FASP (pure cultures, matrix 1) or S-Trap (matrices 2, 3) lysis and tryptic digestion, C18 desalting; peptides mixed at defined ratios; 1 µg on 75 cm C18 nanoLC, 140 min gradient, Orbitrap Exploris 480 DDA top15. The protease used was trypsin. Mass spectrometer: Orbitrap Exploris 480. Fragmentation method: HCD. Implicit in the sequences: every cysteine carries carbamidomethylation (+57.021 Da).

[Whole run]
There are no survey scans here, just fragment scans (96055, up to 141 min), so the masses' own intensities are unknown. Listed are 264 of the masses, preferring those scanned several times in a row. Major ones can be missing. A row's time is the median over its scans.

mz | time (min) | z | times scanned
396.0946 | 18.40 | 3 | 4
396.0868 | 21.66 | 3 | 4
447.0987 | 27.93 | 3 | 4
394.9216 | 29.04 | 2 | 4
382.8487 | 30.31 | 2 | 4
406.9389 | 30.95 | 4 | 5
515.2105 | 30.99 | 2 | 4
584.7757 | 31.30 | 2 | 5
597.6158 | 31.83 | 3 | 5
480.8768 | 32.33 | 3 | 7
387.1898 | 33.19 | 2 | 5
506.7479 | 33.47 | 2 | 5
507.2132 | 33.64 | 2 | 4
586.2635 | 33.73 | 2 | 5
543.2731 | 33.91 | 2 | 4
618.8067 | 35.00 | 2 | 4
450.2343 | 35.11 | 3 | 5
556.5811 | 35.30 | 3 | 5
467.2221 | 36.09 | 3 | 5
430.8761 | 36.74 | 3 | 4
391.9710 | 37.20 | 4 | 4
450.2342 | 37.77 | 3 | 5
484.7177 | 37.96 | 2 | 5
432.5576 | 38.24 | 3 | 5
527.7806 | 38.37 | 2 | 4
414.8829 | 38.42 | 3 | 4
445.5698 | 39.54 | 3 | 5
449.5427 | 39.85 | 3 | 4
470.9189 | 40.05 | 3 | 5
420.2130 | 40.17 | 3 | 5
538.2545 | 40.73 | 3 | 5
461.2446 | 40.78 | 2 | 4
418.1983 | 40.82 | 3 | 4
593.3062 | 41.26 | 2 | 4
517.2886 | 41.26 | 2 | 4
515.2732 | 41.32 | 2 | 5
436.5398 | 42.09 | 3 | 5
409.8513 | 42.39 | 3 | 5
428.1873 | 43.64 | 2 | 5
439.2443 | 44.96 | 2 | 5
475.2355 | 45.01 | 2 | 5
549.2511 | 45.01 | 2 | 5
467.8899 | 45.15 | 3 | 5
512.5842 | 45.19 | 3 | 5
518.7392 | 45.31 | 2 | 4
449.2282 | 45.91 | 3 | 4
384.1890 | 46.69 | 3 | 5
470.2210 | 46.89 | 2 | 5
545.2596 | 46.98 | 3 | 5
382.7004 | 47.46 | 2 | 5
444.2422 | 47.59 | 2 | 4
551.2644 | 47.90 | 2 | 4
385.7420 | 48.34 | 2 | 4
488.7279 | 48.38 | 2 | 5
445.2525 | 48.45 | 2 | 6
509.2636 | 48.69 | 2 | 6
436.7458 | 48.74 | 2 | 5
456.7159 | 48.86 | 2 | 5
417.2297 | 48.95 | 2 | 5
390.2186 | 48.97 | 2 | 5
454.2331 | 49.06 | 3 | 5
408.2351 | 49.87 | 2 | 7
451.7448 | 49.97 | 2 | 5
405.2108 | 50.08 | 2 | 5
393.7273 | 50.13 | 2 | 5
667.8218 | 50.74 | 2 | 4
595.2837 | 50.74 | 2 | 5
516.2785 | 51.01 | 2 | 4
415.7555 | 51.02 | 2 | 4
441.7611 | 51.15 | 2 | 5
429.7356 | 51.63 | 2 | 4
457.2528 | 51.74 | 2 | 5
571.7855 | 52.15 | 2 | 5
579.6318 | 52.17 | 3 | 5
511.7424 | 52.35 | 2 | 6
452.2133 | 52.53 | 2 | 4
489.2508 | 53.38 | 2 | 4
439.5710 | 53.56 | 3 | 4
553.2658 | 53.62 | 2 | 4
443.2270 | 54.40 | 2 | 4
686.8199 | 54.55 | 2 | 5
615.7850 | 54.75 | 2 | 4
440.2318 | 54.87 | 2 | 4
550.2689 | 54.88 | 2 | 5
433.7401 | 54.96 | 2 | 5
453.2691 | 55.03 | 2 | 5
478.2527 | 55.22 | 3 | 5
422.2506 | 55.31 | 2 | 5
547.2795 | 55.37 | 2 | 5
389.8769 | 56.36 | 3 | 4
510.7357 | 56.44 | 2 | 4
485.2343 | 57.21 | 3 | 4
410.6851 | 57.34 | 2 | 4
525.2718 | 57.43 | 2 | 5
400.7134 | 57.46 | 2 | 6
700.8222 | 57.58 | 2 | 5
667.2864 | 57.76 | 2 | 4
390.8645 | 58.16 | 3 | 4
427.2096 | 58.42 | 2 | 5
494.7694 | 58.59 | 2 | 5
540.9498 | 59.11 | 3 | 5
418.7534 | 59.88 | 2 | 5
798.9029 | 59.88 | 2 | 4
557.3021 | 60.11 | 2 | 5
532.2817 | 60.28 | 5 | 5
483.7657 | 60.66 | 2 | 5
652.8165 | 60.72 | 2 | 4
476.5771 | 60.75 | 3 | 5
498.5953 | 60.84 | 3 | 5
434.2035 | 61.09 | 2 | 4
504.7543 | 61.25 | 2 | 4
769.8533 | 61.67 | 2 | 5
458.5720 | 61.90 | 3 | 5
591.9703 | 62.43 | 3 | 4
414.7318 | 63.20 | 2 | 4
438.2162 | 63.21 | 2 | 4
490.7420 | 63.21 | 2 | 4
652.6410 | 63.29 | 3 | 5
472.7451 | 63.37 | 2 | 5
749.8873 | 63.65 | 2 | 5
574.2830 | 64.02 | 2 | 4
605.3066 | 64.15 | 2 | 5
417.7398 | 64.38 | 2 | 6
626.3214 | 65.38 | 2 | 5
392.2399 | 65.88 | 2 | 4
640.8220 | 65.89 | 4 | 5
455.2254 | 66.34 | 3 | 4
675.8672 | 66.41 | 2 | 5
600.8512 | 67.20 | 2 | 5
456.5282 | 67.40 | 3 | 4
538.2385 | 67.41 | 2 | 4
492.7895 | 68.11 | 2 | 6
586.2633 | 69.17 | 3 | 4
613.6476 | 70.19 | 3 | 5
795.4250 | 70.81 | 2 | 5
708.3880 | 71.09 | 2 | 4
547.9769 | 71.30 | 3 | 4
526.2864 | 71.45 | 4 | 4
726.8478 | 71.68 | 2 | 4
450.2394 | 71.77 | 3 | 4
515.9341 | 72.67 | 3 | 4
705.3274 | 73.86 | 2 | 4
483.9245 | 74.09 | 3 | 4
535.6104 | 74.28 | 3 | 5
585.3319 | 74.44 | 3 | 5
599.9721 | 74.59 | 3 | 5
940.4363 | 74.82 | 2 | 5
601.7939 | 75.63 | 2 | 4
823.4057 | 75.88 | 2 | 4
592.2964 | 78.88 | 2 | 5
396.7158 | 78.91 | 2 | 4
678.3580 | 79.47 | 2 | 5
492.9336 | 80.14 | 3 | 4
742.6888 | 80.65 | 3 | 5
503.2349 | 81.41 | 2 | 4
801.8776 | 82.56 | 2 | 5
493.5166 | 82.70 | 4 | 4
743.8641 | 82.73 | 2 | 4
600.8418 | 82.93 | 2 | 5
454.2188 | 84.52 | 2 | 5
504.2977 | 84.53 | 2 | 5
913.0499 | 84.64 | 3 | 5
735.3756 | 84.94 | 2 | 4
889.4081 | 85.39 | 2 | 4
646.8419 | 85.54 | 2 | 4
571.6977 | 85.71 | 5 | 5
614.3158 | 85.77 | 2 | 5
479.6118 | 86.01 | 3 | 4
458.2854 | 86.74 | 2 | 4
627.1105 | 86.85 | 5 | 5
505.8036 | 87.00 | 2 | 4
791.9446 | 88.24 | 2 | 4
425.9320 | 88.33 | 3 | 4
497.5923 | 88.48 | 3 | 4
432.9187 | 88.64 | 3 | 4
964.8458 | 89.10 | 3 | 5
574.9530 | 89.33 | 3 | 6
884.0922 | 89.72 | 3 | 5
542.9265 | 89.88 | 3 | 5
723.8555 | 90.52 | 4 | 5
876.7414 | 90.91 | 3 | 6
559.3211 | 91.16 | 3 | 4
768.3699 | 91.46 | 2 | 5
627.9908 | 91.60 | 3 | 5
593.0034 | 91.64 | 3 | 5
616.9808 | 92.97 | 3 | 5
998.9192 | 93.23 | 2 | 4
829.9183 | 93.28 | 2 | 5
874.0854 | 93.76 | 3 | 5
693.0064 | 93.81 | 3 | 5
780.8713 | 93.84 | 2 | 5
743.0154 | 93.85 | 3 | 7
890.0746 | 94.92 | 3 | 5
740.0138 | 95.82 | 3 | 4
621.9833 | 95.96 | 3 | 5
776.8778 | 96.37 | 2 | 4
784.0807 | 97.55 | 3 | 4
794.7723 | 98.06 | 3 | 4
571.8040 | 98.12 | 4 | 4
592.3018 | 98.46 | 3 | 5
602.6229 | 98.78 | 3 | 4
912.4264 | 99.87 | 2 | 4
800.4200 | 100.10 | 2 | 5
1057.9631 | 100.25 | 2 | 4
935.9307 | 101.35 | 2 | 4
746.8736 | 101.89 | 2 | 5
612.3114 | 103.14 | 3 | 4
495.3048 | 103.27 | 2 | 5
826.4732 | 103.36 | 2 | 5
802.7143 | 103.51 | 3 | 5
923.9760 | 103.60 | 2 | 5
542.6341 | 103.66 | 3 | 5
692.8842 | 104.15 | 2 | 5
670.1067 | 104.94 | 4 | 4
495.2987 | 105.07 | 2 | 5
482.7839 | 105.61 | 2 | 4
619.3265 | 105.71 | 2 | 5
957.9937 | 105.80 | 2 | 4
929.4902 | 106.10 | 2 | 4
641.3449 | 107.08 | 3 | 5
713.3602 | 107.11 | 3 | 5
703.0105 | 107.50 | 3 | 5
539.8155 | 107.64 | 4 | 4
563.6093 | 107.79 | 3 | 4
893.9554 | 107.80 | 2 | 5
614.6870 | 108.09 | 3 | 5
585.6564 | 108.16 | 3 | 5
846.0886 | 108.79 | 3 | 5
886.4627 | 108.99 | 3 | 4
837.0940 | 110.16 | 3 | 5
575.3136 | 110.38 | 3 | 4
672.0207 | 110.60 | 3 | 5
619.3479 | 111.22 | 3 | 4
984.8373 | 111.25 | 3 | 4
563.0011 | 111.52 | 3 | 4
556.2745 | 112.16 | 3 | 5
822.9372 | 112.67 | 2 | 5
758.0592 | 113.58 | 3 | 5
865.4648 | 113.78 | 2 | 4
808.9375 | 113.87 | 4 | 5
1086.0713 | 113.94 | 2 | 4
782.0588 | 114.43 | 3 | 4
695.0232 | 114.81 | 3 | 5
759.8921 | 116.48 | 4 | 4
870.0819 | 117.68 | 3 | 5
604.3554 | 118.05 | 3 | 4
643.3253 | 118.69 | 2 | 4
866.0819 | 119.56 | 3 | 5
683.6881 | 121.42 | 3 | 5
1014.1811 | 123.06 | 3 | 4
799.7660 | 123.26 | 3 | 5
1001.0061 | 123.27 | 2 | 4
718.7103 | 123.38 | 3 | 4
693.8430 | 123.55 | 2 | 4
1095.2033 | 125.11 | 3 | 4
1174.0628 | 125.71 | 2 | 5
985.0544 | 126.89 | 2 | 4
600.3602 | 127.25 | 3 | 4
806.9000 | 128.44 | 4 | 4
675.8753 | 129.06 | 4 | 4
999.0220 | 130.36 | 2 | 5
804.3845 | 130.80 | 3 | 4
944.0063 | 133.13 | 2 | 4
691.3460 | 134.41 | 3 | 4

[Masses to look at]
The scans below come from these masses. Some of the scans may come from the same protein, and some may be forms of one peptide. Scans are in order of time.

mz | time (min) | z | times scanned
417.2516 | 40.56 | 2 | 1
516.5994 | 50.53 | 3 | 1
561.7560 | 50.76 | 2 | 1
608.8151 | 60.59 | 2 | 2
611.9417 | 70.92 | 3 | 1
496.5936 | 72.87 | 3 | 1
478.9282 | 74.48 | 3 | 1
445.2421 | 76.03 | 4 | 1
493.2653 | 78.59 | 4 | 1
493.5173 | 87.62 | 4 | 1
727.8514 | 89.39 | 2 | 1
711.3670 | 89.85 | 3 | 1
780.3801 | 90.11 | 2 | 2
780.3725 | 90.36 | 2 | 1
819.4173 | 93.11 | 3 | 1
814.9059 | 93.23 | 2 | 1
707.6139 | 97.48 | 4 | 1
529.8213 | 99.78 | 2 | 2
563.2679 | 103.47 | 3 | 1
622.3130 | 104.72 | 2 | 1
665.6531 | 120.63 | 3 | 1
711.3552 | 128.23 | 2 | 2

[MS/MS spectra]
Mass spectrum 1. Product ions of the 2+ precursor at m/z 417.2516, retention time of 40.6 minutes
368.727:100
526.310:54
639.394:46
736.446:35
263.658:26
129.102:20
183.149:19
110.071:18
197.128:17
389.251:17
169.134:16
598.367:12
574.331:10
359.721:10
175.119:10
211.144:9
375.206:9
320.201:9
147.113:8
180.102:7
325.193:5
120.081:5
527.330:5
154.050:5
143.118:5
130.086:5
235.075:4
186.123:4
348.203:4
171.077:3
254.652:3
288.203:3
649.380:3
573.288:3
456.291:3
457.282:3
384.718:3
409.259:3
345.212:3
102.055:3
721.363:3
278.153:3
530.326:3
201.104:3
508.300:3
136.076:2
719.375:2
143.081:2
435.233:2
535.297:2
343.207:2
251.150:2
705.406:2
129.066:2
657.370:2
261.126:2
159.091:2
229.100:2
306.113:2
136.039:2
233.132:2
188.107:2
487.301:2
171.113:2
Annotation: y1 +R 175.12, y2 +L 288.20, y3 +T 389.25, b2 +PL 211.14, a2 183.15, F immonium 120.08
Best hit: PLSFTLR
Estimated confidence: 50%
Close rivals: KGMKTLR 10%
Looks chimeric with: SM[Oxidation]AALAPR, 2+, precursor 416.72. Ions: b2 235.08, b3 306.11, y3 343.21, y4 456.29, y5 527.33, y6 598.37

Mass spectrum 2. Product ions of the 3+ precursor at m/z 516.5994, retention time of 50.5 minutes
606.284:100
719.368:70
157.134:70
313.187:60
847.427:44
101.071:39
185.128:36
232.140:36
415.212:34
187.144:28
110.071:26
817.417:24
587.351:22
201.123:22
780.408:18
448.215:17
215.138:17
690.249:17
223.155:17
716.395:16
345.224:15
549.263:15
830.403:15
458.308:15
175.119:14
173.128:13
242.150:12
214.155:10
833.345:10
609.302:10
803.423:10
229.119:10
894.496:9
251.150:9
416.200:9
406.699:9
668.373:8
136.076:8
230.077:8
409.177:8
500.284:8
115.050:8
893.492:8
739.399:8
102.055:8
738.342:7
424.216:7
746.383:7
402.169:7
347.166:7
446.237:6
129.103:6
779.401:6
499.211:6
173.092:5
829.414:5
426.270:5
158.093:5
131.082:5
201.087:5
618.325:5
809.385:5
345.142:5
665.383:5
Annotation: y1 +R 175.12, y4 +AAE 446.24, y5 +Y 609.30, y6 +E 738.34, y7 +A 809.39, b4 500.28, b6 +PA 668.37, y1-NH3 158.09, E immonium 102.06, Y immonium 136.08
Best hit: RTIEPAAAEYAAER
Estimated confidence: 90%
From: GntR family transcriptional regulator (RL4232, Q1MBG2, Rhizobium johnstonii)
Looks chimeric with: AIQLGTTDGR, 2+, precursor 516.28. Ions: b2 185.13, y2 232.14, b3 313.19, y3 347.17, b4 426.27, y4 448.22, y5 549.26, y6 606.28, y7 719.37, y8 847.43

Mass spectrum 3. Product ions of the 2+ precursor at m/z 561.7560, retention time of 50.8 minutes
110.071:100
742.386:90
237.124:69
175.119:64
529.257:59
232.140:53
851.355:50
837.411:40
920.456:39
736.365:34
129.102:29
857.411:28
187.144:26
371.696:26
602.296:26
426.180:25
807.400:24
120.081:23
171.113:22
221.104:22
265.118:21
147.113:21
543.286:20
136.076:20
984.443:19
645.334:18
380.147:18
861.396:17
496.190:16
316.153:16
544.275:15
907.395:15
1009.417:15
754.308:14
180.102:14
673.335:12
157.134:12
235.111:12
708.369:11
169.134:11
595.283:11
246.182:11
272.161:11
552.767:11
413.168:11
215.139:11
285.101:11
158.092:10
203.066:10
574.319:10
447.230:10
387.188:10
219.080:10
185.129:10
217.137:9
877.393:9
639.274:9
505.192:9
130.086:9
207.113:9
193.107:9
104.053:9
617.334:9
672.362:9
Annotation: y1 +R 175.12, y5 639.27, y7 +PD 851.36, y7²⁺ 426.18, y9 +GT 1009.42, b2 +IG 171.11, b3 +T 272.16, y1-NH3 158.09, Y immonium 136.08
Best hit: IGTPDDYADR
Estimated confidence: 99%
From: HTH-type transcriptional regulator TtuA (RL0851, Q1ML07, Rhizobium johnstonii)
Looks chimeric with: TYDPGGEIGGR, 2+, precursor 561.26. Ions: y2 232.14, b2 265.12, b3 380.15, y7 645.33, y8 742.39, y9 857.41

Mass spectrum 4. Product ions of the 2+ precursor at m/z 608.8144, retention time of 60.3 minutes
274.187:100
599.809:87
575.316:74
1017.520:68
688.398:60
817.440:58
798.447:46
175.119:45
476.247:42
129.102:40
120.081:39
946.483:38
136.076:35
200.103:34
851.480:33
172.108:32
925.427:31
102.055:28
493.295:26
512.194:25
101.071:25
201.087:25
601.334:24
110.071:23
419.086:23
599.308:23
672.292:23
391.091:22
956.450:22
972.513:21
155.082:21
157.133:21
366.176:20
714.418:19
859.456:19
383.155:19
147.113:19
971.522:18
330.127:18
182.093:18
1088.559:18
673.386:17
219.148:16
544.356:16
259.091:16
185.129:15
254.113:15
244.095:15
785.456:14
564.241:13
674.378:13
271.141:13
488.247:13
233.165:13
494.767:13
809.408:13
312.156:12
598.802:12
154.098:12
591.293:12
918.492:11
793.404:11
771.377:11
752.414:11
Annotation: y1 +R 175.12, y2 +V 274.19, y4 +SD 476.25, y5 +V 575.32, y6 +I 688.40, y7 +E 817.44, y8 +E 946.48, y9 +A 1017.52, y10 +A 1088.56, b2 +QA 200.10, b3 +A 271.14, b2-H2O 182.09, b3-NH3 254.11, b4-NH3 383.16, b5-NH3 512.19, b9-H2O 925.43, a1 101.07, a2 172.11, p-H2O²⁺ 599.81, internal-AE 201.09, internal-EE 259.09, internal-AEE 330.13, E immonium 102.06
Best hit: QAAEEIVSDVR
Estimated confidence: 99%
From: Replication restart protein PriA (priA, Q1MAY7, Rhizobium johnstonii)

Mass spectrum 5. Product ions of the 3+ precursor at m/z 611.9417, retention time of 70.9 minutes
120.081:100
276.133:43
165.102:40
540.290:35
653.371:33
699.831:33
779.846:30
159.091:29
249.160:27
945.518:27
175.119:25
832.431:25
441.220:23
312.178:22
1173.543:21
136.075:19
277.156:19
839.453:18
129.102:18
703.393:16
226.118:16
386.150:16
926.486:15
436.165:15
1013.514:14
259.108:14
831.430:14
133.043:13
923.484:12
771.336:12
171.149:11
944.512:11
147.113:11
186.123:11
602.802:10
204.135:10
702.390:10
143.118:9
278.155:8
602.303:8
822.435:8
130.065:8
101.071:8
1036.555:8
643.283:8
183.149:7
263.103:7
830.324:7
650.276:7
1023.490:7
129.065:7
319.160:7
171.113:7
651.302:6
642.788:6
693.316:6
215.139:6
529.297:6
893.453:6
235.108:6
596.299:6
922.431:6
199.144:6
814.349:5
Annotation: y1 +R 175.12, y2 +H 312.18, y3 +E 441.22, y4 +V 540.29, y5 +L 653.37, y6 +W 839.45, y7 +S 926.49, y8 +S 1013.51, y9 +C 1173.54, y10²⁺ +Q 651.30, y11²⁺ +P 699.83, y12²⁺ +C 779.85, b2 +FQ 276.13, b3 +C 436.17, y10-NH3²⁺ 642.79, y12-NH3²⁺ 771.34, b2-NH3 259.11, internal-PQ 226.12, internal-QCP 386.15, Q immonium 101.07, F immonium 120.08, C(cam) immonium 133.04, W immonium 159.09, y10-NH3²⁺ iso1 643.28
Best hit: FQCPQCSSWLVEHR
Estimated confidence: 99%
From: Replication restart protein PriA (priA, Q1MAY7, Rhizobium johnstonii)

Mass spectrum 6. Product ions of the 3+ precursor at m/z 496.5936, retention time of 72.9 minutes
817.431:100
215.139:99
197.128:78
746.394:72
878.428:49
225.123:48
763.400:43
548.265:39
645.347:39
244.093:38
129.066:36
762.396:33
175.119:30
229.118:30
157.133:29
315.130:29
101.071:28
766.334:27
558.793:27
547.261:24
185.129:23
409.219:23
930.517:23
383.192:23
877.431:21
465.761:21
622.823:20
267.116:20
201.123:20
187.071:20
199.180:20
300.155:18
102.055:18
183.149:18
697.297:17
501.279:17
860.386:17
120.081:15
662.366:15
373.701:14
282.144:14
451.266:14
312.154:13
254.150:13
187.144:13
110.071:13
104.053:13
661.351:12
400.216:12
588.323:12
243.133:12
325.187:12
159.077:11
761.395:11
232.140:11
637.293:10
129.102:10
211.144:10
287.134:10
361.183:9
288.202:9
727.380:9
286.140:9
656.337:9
Annotation: no assignments
Best hit: no peptide assigned

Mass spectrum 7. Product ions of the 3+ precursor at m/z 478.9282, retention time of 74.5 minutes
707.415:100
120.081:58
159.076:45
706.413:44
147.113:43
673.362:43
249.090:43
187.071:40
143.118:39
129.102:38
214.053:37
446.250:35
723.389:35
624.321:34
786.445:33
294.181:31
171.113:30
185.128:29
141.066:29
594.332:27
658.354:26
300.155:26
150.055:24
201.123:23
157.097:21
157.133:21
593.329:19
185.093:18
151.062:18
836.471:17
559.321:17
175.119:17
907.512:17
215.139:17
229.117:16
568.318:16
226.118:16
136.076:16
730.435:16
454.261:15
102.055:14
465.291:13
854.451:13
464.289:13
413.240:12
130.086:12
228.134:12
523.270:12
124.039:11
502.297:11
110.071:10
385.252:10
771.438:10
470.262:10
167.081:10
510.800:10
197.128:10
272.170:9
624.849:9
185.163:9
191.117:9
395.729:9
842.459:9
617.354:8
Annotation: y1 +R 175.12, y2 +P 272.17, y4 +HN 523.27, y5 +T 624.32, y6 +V 723.39, y7 +L 836.47, y8 +A 907.51, y8²⁺ 454.26, y9²⁺ +I 510.80, y10²⁺ +D 568.32, y11²⁺ +L 624.85, b2 +GE 187.07, b3 +L 300.16, a2 159.08, internal-LDIA 413.24, E immonium 102.06, H immonium 110.07
Best hit: GELDIALVTHNPR
Estimated confidence: 99%
From: HTH-type transcriptional regulator TtuA (RL0851, Q1ML07, Rhizobium johnstonii)

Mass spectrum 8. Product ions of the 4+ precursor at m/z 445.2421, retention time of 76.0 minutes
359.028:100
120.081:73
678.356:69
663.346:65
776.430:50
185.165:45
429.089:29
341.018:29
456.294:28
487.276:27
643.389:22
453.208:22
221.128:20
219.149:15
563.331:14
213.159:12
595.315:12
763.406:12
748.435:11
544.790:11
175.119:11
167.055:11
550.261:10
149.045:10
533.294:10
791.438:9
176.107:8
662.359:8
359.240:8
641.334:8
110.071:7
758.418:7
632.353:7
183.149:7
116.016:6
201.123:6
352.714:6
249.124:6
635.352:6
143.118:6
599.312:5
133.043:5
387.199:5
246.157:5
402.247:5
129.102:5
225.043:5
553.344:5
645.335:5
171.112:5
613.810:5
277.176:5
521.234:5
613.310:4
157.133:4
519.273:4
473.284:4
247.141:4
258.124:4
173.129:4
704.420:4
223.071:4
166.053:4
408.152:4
Annotation: y1 +R 175.12, y2 +A 246.16, y3 +L 359.24, y4 +P 456.29, y5 +P 553.34, y5²⁺ 277.18, b6 704.42, b6²⁺ 352.71, b7²⁺ +V 402.25, b9²⁺ +FD 533.29, b10²⁺ +C 613.31, H immonium 110.07, F immonium 120.08, C(cam) immonium 133.04, b10²⁺ iso1 613.81
Best hit: LRPISHVFDCPPLAR
Estimated confidence: 99%
From: Replication restart protein PriA (priA, Q1MAY7, Rhizobium johnstonii)

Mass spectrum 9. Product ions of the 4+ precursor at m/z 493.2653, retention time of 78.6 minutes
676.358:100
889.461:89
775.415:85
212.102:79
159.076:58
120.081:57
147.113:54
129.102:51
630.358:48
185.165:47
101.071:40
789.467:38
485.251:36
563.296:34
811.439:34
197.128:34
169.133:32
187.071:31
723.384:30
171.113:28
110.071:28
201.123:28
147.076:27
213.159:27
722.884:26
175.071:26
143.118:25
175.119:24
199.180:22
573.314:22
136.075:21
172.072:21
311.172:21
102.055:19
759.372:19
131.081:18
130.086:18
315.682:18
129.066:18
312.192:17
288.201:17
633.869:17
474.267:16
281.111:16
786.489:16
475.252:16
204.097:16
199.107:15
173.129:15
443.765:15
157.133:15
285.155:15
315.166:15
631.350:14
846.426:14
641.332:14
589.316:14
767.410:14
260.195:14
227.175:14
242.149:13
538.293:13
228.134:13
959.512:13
Annotation: y1 +R 175.12, y6 630.36, y6²⁺ 315.68, y7 +H 767.41, y11²⁺ 573.31, y14²⁺ +GEI 722.88, b2 +NG 172.07, b3 +L 285.16, b18-H2O²⁺ 889.46, Q immonium 101.07, E immonium 102.06, H immonium 110.07, y14²⁺ iso1 723.38
Best hit: NGLQIGEIAGHLHPSATVR
Estimated confidence: 85%
From: Calcineurin-like phosphoesterase domain-containing protein (RL0583, Q1MLS7, Rhizobium johnstonii)

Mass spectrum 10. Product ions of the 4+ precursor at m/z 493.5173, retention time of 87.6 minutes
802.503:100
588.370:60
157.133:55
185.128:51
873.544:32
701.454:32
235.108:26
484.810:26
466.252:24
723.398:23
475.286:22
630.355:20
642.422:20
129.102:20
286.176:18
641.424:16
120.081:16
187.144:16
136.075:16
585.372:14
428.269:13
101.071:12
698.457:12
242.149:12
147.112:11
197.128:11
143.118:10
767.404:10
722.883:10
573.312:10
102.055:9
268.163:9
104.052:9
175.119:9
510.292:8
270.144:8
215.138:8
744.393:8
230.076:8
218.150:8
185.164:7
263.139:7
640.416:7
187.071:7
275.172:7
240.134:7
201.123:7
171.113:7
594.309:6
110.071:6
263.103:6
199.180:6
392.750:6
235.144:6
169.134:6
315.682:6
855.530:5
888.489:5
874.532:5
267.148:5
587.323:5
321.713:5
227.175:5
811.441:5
Compared with scan 9, the neutral mass is about 1.01 Da heavier. Shared peaks include that scan's y1, y6, y6²⁺, y7, y11²⁺ and y14²⁺.
Annotation: y1 +R 175.12, y6 630.36, y6²⁺ 315.68, y7 +H 767.40, y11²⁺ 573.31, y14²⁺ +GEI 722.88, b12-NH3²⁺ 594.31, Q immonium 101.07, E immonium 102.06, H immonium 110.07
Best hit: N[Deamidated]GLQIGEIAGHLHPSATVR
Estimated confidence: 55%
Close rivals: AVAGEAVGYAHAGDLSVAALK via the M+1 peak 10%; NGLQIGEIAGHLHPSATVR via the M+1 peak 5%
From: Calcineurin-like phosphoesterase domain-containing protein (RL0583, Q1MLS7, Rhizobium johnstonii), if the peptide is right

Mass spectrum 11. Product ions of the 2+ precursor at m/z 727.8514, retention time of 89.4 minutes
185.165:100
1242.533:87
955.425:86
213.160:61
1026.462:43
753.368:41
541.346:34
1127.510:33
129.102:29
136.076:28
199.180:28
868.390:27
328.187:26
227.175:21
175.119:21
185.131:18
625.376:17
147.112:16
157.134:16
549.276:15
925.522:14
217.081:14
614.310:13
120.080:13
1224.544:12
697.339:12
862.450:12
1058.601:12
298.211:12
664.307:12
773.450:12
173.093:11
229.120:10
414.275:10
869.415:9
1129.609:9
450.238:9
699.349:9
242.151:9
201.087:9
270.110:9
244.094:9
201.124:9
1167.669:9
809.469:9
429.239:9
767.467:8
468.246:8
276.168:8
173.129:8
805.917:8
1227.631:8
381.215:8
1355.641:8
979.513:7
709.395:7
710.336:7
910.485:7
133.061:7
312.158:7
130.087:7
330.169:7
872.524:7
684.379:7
Annotation: y1 +R 175.12, y2 +T 276.17, y4 +SW 549.28, y6 +GF 753.37, y7 +D 868.39, y8 +S 955.43, y9 +A 1026.46, y10 +T 1127.51, y11 +D 1242.53, y12 +L 1355.64, b2 +VL 213.16, b3 +D 328.19, b4 +T 429.24, y11-H2O 1224.54, a2 185.17, internal-TA 173.09, internal-LD-CO 201.12, internal-DT 217.08, internal-LD 229.12, F immonium 120.08
Best hit: VLDTASDGFSWTR
Estimated confidence: 99%
From: Replication restart protein PriA (priA, Q1MAY7, Rhizobium johnstonii)

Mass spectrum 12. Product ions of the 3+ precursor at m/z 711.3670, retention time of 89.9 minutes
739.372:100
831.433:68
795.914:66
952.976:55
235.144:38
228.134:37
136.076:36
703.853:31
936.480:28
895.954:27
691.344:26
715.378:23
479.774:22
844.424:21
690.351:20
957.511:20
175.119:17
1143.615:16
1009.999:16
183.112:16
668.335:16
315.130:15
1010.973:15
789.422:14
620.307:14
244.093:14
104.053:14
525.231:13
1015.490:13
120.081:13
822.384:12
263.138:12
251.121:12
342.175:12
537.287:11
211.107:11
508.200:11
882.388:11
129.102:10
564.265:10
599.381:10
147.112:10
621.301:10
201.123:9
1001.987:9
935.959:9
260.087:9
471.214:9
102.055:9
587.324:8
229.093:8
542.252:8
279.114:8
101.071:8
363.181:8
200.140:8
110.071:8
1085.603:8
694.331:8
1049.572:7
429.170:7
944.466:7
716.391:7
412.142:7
Annotation: y1 +R 175.12, y8²⁺ 479.77, y9²⁺ +D 537.29, y11²⁺ +FD 668.34, y12²⁺ +A 703.85, y13²⁺ +A 739.37, y14²⁺ +I 795.91, y15²⁺ +A 831.43, y16²⁺ +E 895.95, y17²⁺ +N 952.98, y18²⁺ +N 1010.00, b2 +LN 228.13, b3 +N 342.18, b4 +E 471.21, b5 +A 542.25, b2-NH3 211.11, b5-NH3 525.23, a2 200.14, internal-NN 229.09, internal-NE 244.09, internal-NEA 315.13, internal-NNEA 429.17, E immonium 102.06, F immonium 120.08
Best hit: LNNEAIAAFDDNRLEGTLR
Estimated confidence: 90%
From: HTH-type transcriptional regulator TtuA (RL0851, Q1ML07, Rhizobium johnstonii)

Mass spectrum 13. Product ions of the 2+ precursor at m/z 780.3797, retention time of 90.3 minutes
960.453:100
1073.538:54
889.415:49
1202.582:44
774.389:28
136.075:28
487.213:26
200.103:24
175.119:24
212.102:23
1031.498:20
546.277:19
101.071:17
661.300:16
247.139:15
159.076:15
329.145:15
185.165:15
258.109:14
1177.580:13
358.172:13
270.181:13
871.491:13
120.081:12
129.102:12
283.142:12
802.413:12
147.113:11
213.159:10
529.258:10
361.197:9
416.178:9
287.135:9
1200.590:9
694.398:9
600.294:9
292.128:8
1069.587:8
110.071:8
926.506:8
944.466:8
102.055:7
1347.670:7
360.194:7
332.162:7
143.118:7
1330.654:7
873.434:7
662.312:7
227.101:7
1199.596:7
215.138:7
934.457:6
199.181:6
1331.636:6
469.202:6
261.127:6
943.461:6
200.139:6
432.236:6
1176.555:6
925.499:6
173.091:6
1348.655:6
Annotation: y1 +R 175.12, y2 +W 361.20, y3 +A 432.24, y4 +N 546.28, y5 +D 661.30, y6 +L 774.39, y7 +D 889.42, y8 +A 960.45, y9 +I 1073.54, y10 +E 1202.58, y11 +Q 1330.65, b2 +AS 159.08, b4 +AQ 358.17, b5 +E 487.21, b6 +I 600.29, y4-NH3 529.26, b3-H2O 212.10, b5-H2O 469.20, internal-AQ 200.10, internal-QE 258.11, internal-SAQ 287.14, internal-AQE 329.15, Q immonium 101.07, E immonium 102.06
Best hit: ASAQEIADLDNAWR
Estimated confidence: 99%
From: GntR family transcriptional regulator (RL4232, Q1MBG2, Rhizobium johnstonii)
Looks chimeric with: ATENLSASSFLEYK, 2+, precursor 780.38. Ions: y1 147.11, b2 173.09, b4 416.18, y7 873.43, y8 944.47, y9 1031.50

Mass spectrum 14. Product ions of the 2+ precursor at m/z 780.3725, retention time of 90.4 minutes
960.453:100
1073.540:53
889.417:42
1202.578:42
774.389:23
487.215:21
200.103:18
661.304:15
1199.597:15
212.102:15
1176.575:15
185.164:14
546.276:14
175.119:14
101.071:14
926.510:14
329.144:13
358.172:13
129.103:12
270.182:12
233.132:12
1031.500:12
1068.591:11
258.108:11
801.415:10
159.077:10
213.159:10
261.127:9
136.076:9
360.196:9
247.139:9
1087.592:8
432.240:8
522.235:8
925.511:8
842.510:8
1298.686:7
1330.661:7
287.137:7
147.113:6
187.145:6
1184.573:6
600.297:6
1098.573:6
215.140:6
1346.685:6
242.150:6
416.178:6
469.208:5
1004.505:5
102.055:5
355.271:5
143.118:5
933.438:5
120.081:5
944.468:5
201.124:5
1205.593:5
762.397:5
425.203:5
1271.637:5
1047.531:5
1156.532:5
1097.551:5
Same precursor as scan 13 and at about the same time. Recurring here: scan 13's y3, y4, y5, y6, y7, y8, y9 and y10.
Annotation: y1 +R 175.12, y3 +AW 432.24, y4 +N 546.28, y5 +D 661.30, y6 +L 774.39, y7 +D 889.42, y8 +A 960.45, y9 +I 1073.54, y10 +E 1202.58, b2 +AS 159.08, b4 +AQ 358.17, b5 +E 487.22, b6 +I 600.30, y10-H2O 1184.57, b3-H2O 212.10, b5-H2O 469.21, internal-AQ 200.10, internal-QE 258.11, internal-SAQ 287.14, internal-AQE 329.14, internal-SAQE 416.18, Q immonium 101.07, E immonium 102.06
Best hit: ASAQEIADLDNAWR
Estimated confidence: 99%
From: GntR family transcriptional regulator (RL4232, Q1MBG2, Rhizobium johnstonii)

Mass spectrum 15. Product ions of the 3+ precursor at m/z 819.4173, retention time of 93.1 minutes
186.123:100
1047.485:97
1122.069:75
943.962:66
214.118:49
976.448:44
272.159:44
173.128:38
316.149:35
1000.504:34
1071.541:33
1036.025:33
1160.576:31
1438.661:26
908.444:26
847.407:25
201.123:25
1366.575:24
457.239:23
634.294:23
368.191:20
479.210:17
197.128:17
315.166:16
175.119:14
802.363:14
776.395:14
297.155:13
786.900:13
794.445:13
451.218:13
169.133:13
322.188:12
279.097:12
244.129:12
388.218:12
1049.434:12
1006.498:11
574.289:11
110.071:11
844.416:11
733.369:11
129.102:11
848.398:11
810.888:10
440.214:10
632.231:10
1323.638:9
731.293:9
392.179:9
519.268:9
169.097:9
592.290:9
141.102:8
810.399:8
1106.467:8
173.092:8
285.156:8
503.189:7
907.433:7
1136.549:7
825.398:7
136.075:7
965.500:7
Annotation: y1 +R 175.12, y8 794.45, y14²⁺ 786.90, y15²⁺ +D 844.42, y16²⁺ +Q 908.44, y17²⁺ +A 943.96, y18²⁺ +I 1000.50, y19²⁺ +A 1036.03, y20²⁺ +A 1071.54, y21²⁺ +T 1122.07, b2 +NV 214.12, b3 +T 315.17, b5 +AA 457.24, b3-H2O 297.16, b4-H2O 368.19, b5-NH3 440.21, b17-NH3²⁺ 907.43, a2 186.12, internal-PA-CO 141.10, internal-PA 169.10, internal-TA 173.09, internal-TAA 244.13, internal-VTA 272.16, Y immonium 136.08
Best hit: NVTAAIAQDICADRYPAGSPLPR
Estimated confidence: 90%
From: GntR family transcriptional regulator (RL4232, Q1MBG2, Rhizobium johnstonii)
Looks chimeric with: TVDYLAENVDCALR, 2+, precursor 819.89. Ions: b2 201.12, b3 316.15, b4 479.21, y4 519.27, y5 634.29, y6 733.37, y7 847.41, y8 976.45, y9 1047.49, y10 1160.58, y11 1323.64, y12 1438.66

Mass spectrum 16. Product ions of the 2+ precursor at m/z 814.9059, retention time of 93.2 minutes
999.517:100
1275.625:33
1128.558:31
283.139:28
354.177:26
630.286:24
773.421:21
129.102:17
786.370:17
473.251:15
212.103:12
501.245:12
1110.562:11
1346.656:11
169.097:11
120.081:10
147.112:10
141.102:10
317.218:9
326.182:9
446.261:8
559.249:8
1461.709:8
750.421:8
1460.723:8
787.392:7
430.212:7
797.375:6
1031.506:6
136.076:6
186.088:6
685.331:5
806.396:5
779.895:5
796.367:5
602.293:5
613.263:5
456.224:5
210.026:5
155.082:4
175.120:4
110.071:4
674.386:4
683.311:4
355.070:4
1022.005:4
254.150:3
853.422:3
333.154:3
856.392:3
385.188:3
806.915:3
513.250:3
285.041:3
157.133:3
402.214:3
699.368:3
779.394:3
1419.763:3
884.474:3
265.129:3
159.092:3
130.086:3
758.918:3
Annotation: y1 +K 147.11, y3 +GL 317.22, y4 +E 446.26, y7 +PMV 773.42, y9 +PE 999.52, y10 +E 1128.56, y11 +F 1275.63, y12 +A 1346.66, b2 +AP 169.10, b3 +N 283.14, b4 +A 354.18, b5 +F 501.25, b6 +E 630.29, y1-H2O 129.10, y1-NH3 130.09, b3-H2O 265.13, b6-NH3 613.26, a2 141.10, a4 326.18, a5 473.25, a6 602.29, p-NH3²⁺ 806.40, internal-NA 186.09, internal-PN 212.10, internal-NAF 333.15, internal-PNAFE 559.25, internal-PEPMVE 683.31, F immonium 120.08
Best hit: APNAFEPEPMVEGLK
Estimated confidence: 99%
From: Replication restart protein PriA (priA, Q1MAY7, Rhizobium johnstonii)

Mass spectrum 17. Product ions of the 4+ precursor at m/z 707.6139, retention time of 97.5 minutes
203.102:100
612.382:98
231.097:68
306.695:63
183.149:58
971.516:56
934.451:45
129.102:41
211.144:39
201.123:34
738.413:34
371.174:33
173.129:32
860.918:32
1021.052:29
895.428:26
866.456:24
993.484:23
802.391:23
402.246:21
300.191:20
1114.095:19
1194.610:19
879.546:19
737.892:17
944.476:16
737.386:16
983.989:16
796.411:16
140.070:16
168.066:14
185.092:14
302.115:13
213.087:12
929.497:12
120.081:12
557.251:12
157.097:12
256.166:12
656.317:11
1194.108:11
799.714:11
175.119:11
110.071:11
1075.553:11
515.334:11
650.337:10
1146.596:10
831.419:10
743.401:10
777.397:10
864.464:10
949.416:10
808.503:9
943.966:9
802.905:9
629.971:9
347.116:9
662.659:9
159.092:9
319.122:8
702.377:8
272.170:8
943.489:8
Annotation: y1 +R 175.12, y4 +AVG 402.25, y5 +L 515.33, y6 +P 612.38, y6²⁺ 306.70, y8 +PV 808.50, y9 +A 879.55, y14²⁺ 738.41, y19²⁺ 971.52, y20²⁺ +V 1021.05, y21²⁺ +W 1114.10, y22²⁺ +C 1194.11, y22³⁺ 796.41, y24³⁺ +PL 866.46, b2 +TE 231.10, b2-H2O 213.09, a2 203.10, internal-VG-CO 129.10, internal-VG 157.10, internal-PL-CO 183.15, internal-PL 211.14, internal-CW-CO 319.12, internal-CW 347.12, internal-PLC 371.17, internal-PLCW 557.25, H immonium 110.07, W immonium 159.09, y22²⁺ iso1 1194.61
Best hit: TEPLCWVGSANHPIRDDAPVPLAVGR
Estimated confidence: 45%
Close rivals: TEPLCWVGSANHPLRDDAPVPLAVGR 45%
From: HTH-type transcriptional regulator TtuA (RL0851, Q1ML07, Rhizobium johnstonii)

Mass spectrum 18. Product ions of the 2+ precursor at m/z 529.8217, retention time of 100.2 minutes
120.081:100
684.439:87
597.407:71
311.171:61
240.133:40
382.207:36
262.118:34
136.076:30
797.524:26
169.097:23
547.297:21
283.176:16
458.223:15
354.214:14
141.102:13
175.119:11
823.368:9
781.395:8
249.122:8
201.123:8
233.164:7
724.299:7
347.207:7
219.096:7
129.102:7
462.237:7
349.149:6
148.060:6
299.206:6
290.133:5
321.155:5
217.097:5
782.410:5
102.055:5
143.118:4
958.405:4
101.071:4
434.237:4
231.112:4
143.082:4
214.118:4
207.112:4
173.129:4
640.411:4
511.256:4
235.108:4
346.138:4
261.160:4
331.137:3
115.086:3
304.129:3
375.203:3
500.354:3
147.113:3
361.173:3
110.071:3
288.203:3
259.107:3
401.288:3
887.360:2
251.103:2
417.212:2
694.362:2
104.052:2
Annotation: y1 +R 175.12, y2 +I 288.20, y3 +L 401.29, y4 +V 500.35, y5 +P 597.41, y5²⁺ 299.21, y6 +S 684.44, y7 +L 797.52, b3 +GGF 262.12, b4 +L 375.20, b5 +S 462.24, a4 347.21, a5 434.24, internal-LS-CO 173.13, internal-LS 201.12, internal-FL-CO 233.16, internal-FL 261.16, F immonium 120.08
Best hit: GGFLSPVLIR
Estimated confidence: 80%
Close rivals: GGFLSPVLLR 20%
From: Replication restart protein PriA (priA, Q1MAY7, Rhizobium johnstonii)

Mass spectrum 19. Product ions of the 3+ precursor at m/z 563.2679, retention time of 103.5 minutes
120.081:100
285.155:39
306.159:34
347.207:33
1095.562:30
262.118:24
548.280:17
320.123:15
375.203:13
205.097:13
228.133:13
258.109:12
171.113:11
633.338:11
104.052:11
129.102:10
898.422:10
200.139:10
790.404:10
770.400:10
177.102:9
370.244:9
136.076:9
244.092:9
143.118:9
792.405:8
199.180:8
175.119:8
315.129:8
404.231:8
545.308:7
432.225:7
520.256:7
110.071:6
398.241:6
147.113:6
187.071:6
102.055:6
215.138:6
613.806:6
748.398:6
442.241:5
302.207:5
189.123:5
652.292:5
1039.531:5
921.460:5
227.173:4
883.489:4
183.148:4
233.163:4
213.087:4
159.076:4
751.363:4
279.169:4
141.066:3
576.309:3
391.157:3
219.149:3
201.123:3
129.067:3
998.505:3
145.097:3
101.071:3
Annotation: y1 +R 175.12, y2 +M 306.16, y4 +VD 520.26, y5 +L 633.34, y6 +H 770.40, y7 +L 883.49, y7²⁺ 442.24, y8 +D 998.51, y9 +P 1095.56, y9²⁺ 548.28, y10²⁺ +M 613.81, b2 +FG 205.10, b3 +D 320.12, b4 +A 391.16, a2 177.10, internal-DA-CO 159.08, internal-DA 187.07, internal-PD 213.09, internal-GDA 244.09, internal-DAA 258.11, internal-GDAA 315.13, internal-PDLHL 576.31, M immonium 104.05, H immonium 110.07, F immonium 120.08
Best hit: FGDAAMPDLHLVDMR
Estimated confidence: 99%
From: Replication restart protein PriA (priA, Q1MAY7, Rhizobium johnstonii)

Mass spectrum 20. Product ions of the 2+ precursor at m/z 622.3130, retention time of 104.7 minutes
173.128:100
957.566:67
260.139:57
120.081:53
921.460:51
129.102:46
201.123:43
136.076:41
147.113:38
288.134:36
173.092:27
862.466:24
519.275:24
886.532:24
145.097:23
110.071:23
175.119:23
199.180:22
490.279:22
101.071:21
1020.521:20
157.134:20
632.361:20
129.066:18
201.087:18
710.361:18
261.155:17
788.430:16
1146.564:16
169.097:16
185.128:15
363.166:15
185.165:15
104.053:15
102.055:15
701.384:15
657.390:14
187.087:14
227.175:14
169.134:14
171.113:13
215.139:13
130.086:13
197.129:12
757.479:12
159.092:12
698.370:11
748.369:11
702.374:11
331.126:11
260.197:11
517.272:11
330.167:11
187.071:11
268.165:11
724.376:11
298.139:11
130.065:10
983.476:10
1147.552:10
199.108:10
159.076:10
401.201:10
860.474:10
Annotation: no assignments
Best hit: unassigned

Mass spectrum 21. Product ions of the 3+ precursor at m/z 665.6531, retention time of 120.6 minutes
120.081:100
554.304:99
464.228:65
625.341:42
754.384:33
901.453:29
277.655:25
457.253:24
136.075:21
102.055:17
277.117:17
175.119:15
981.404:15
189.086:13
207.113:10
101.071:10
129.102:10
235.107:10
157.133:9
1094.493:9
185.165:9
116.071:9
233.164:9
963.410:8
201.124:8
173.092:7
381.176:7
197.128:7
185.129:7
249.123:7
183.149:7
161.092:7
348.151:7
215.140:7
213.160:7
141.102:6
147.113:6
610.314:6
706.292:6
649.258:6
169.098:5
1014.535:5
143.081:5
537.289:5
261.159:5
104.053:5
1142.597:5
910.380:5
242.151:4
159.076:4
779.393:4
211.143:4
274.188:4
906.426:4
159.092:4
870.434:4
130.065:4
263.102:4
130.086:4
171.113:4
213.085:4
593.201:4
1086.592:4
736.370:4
Annotation: y1 +R 175.12, y4 +PAN 457.25, y5 +P 554.30, y5²⁺ 277.66, y6 +A 625.34, y7 +E 754.38, y8 +F 901.45, y9 +L 1014.54, y11 +GA 1142.60, b2 +ST 189.09, b6 593.20, b7 +L 706.29, b9 +FG 910.38, b11 +AL 1094.49, y7-H2O 736.37, b10-H2O 963.41, a2 161.09, internal-AP-CO 141.10, internal-AL-CO 157.13, internal-AP 169.10, internal-AL 185.13, internal-LF-CO 233.16, internal-GAL 242.15, internal-FE-CO 249.12, internal-LF 261.16, internal-FE 277.12, E immonium 102.06, F immonium 120.08
Best hit: STDSSDLFGALFEAPPANR
Estimated confidence: 99%
From: Replication restart protein PriA (priA, Q1MAY7, Rhizobium johnstonii)

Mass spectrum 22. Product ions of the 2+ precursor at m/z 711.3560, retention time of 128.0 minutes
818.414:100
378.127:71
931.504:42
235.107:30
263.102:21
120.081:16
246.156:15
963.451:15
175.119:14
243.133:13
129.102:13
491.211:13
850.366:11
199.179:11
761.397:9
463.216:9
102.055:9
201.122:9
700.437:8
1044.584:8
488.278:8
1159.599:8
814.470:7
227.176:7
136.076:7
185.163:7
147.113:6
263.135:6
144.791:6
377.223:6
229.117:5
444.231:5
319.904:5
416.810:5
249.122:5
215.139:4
Annotation: y1 +R 175.12, y2 +A 246.16, y4 +LE 488.28, y6 +CI 761.40, y7 +G 818.41, y8 +L 931.50, y9 +L 1044.58, y10 +D 1159.60, b2 +DF 263.10, b3 +D 378.13, b4 +L 491.21, a2 235.11, a4 463.22, internal-LL-CO 199.18, internal-DL-CO 201.12, internal-LE-CO 215.14, internal-LL 227.18, internal-DL 229.12, internal-LE 243.13, E immonium 102.06, F immonium 120.08
Best hit: DFDLLGCILEAR
Estimated confidence: 99%
From: GntR family transcriptional regulator (RL4232, Q1MBG2, Rhizobium johnstonii)

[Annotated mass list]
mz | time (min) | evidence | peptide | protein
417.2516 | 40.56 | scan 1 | PLSFTLR (only a guess) | -
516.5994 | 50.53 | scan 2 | RTIEPAAAEYAAER | GntR family transcriptional regulator (Q1MBG2)
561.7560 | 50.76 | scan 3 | IGTPDDYADR | HTH-type transcriptional regulator TtuA (Q1ML07)
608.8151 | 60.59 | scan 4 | QAAEEIVSDVR | priA
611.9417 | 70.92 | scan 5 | FQCPQCSSWLVEHR | priA
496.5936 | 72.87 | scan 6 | unknown | -
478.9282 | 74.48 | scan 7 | GELDIALVTHNPR | HTH-type transcriptional regulator TtuA (Q1ML07)
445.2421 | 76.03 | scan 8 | LRPISHVFDCPPLAR | priA
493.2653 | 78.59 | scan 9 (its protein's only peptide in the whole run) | NGLQIGEIAGHLHPSATVR | Calcineurin-like phosphoesterase domain-containing protein (Q1MLS7) (rests on one peptide)
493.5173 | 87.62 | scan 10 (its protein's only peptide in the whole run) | N[Deamidated]GLQIGEIAGHLHPSATVR (uncertain) | Calcineurin-like phosphoesterase domain-containing protein (Q1MLS7), if the peptide is right (rests on one peptide)
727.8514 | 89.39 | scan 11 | VLDTASDGFSWTR | priA
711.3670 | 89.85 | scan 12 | LNNEAIAAFDDNRLEGTLR | HTH-type transcriptional regulator TtuA (Q1ML07)
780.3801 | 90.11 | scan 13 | ASAQEIADLDNAWR | GntR family transcriptional regulator (Q1MBG2)
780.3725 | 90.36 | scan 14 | ASAQEIADLDNAWR | GntR family transcriptional regulator (Q1MBG2)
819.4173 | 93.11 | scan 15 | NVTAAIAQDICADRYPAGSPLPR | GntR family transcriptional regulator (Q1MBG2)
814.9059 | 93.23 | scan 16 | APNAFEPEPMVEGLK | priA
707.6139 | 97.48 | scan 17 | TEPLCWVGSANHPIRDDAPVPLAVGR (I or L uncertain) | HTH-type transcriptional regulator TtuA (Q1ML07)
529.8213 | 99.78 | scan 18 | GGFLSPVLIR (I or L uncertain) | priA
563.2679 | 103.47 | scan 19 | FGDAAMPDLHLVDMR | priA
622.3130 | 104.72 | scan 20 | unknown | -
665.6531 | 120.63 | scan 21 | STDSSDLFGALFEAPPANR | priA
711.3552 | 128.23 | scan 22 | DFDLLGCILEAR | GntR family transcriptional regulator (Q1MBG2)

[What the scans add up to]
- Scans 2, 13, 14, 15 and 22: 4 peptides of GntR family transcriptional regulator (RL4232, Q1MBG2, Rhizobium johnstonii). These scans cover residues 24-46 and 107-146 of its 251 residues.
- Scans 3, 7, 12 and 17: 4 peptides of HTH-type transcriptional regulator TtuA (RL0851, Q1ML07, Rhizobium johnstonii). These scans cover residues 78-106, 141-153 and 162-187 of its 318 residues.
- Scans 4, 5, 8, 11, 16, 18, 19 and 21: 8 peptides of Replication restart protein PriA (priA, Q1MAY7, Rhizobium johnstonii). These scans cover residues 2-20, 76-90, 117-131, 147-159, 211-221, 389-403, 410-419 and 453-466 of its 738 residues.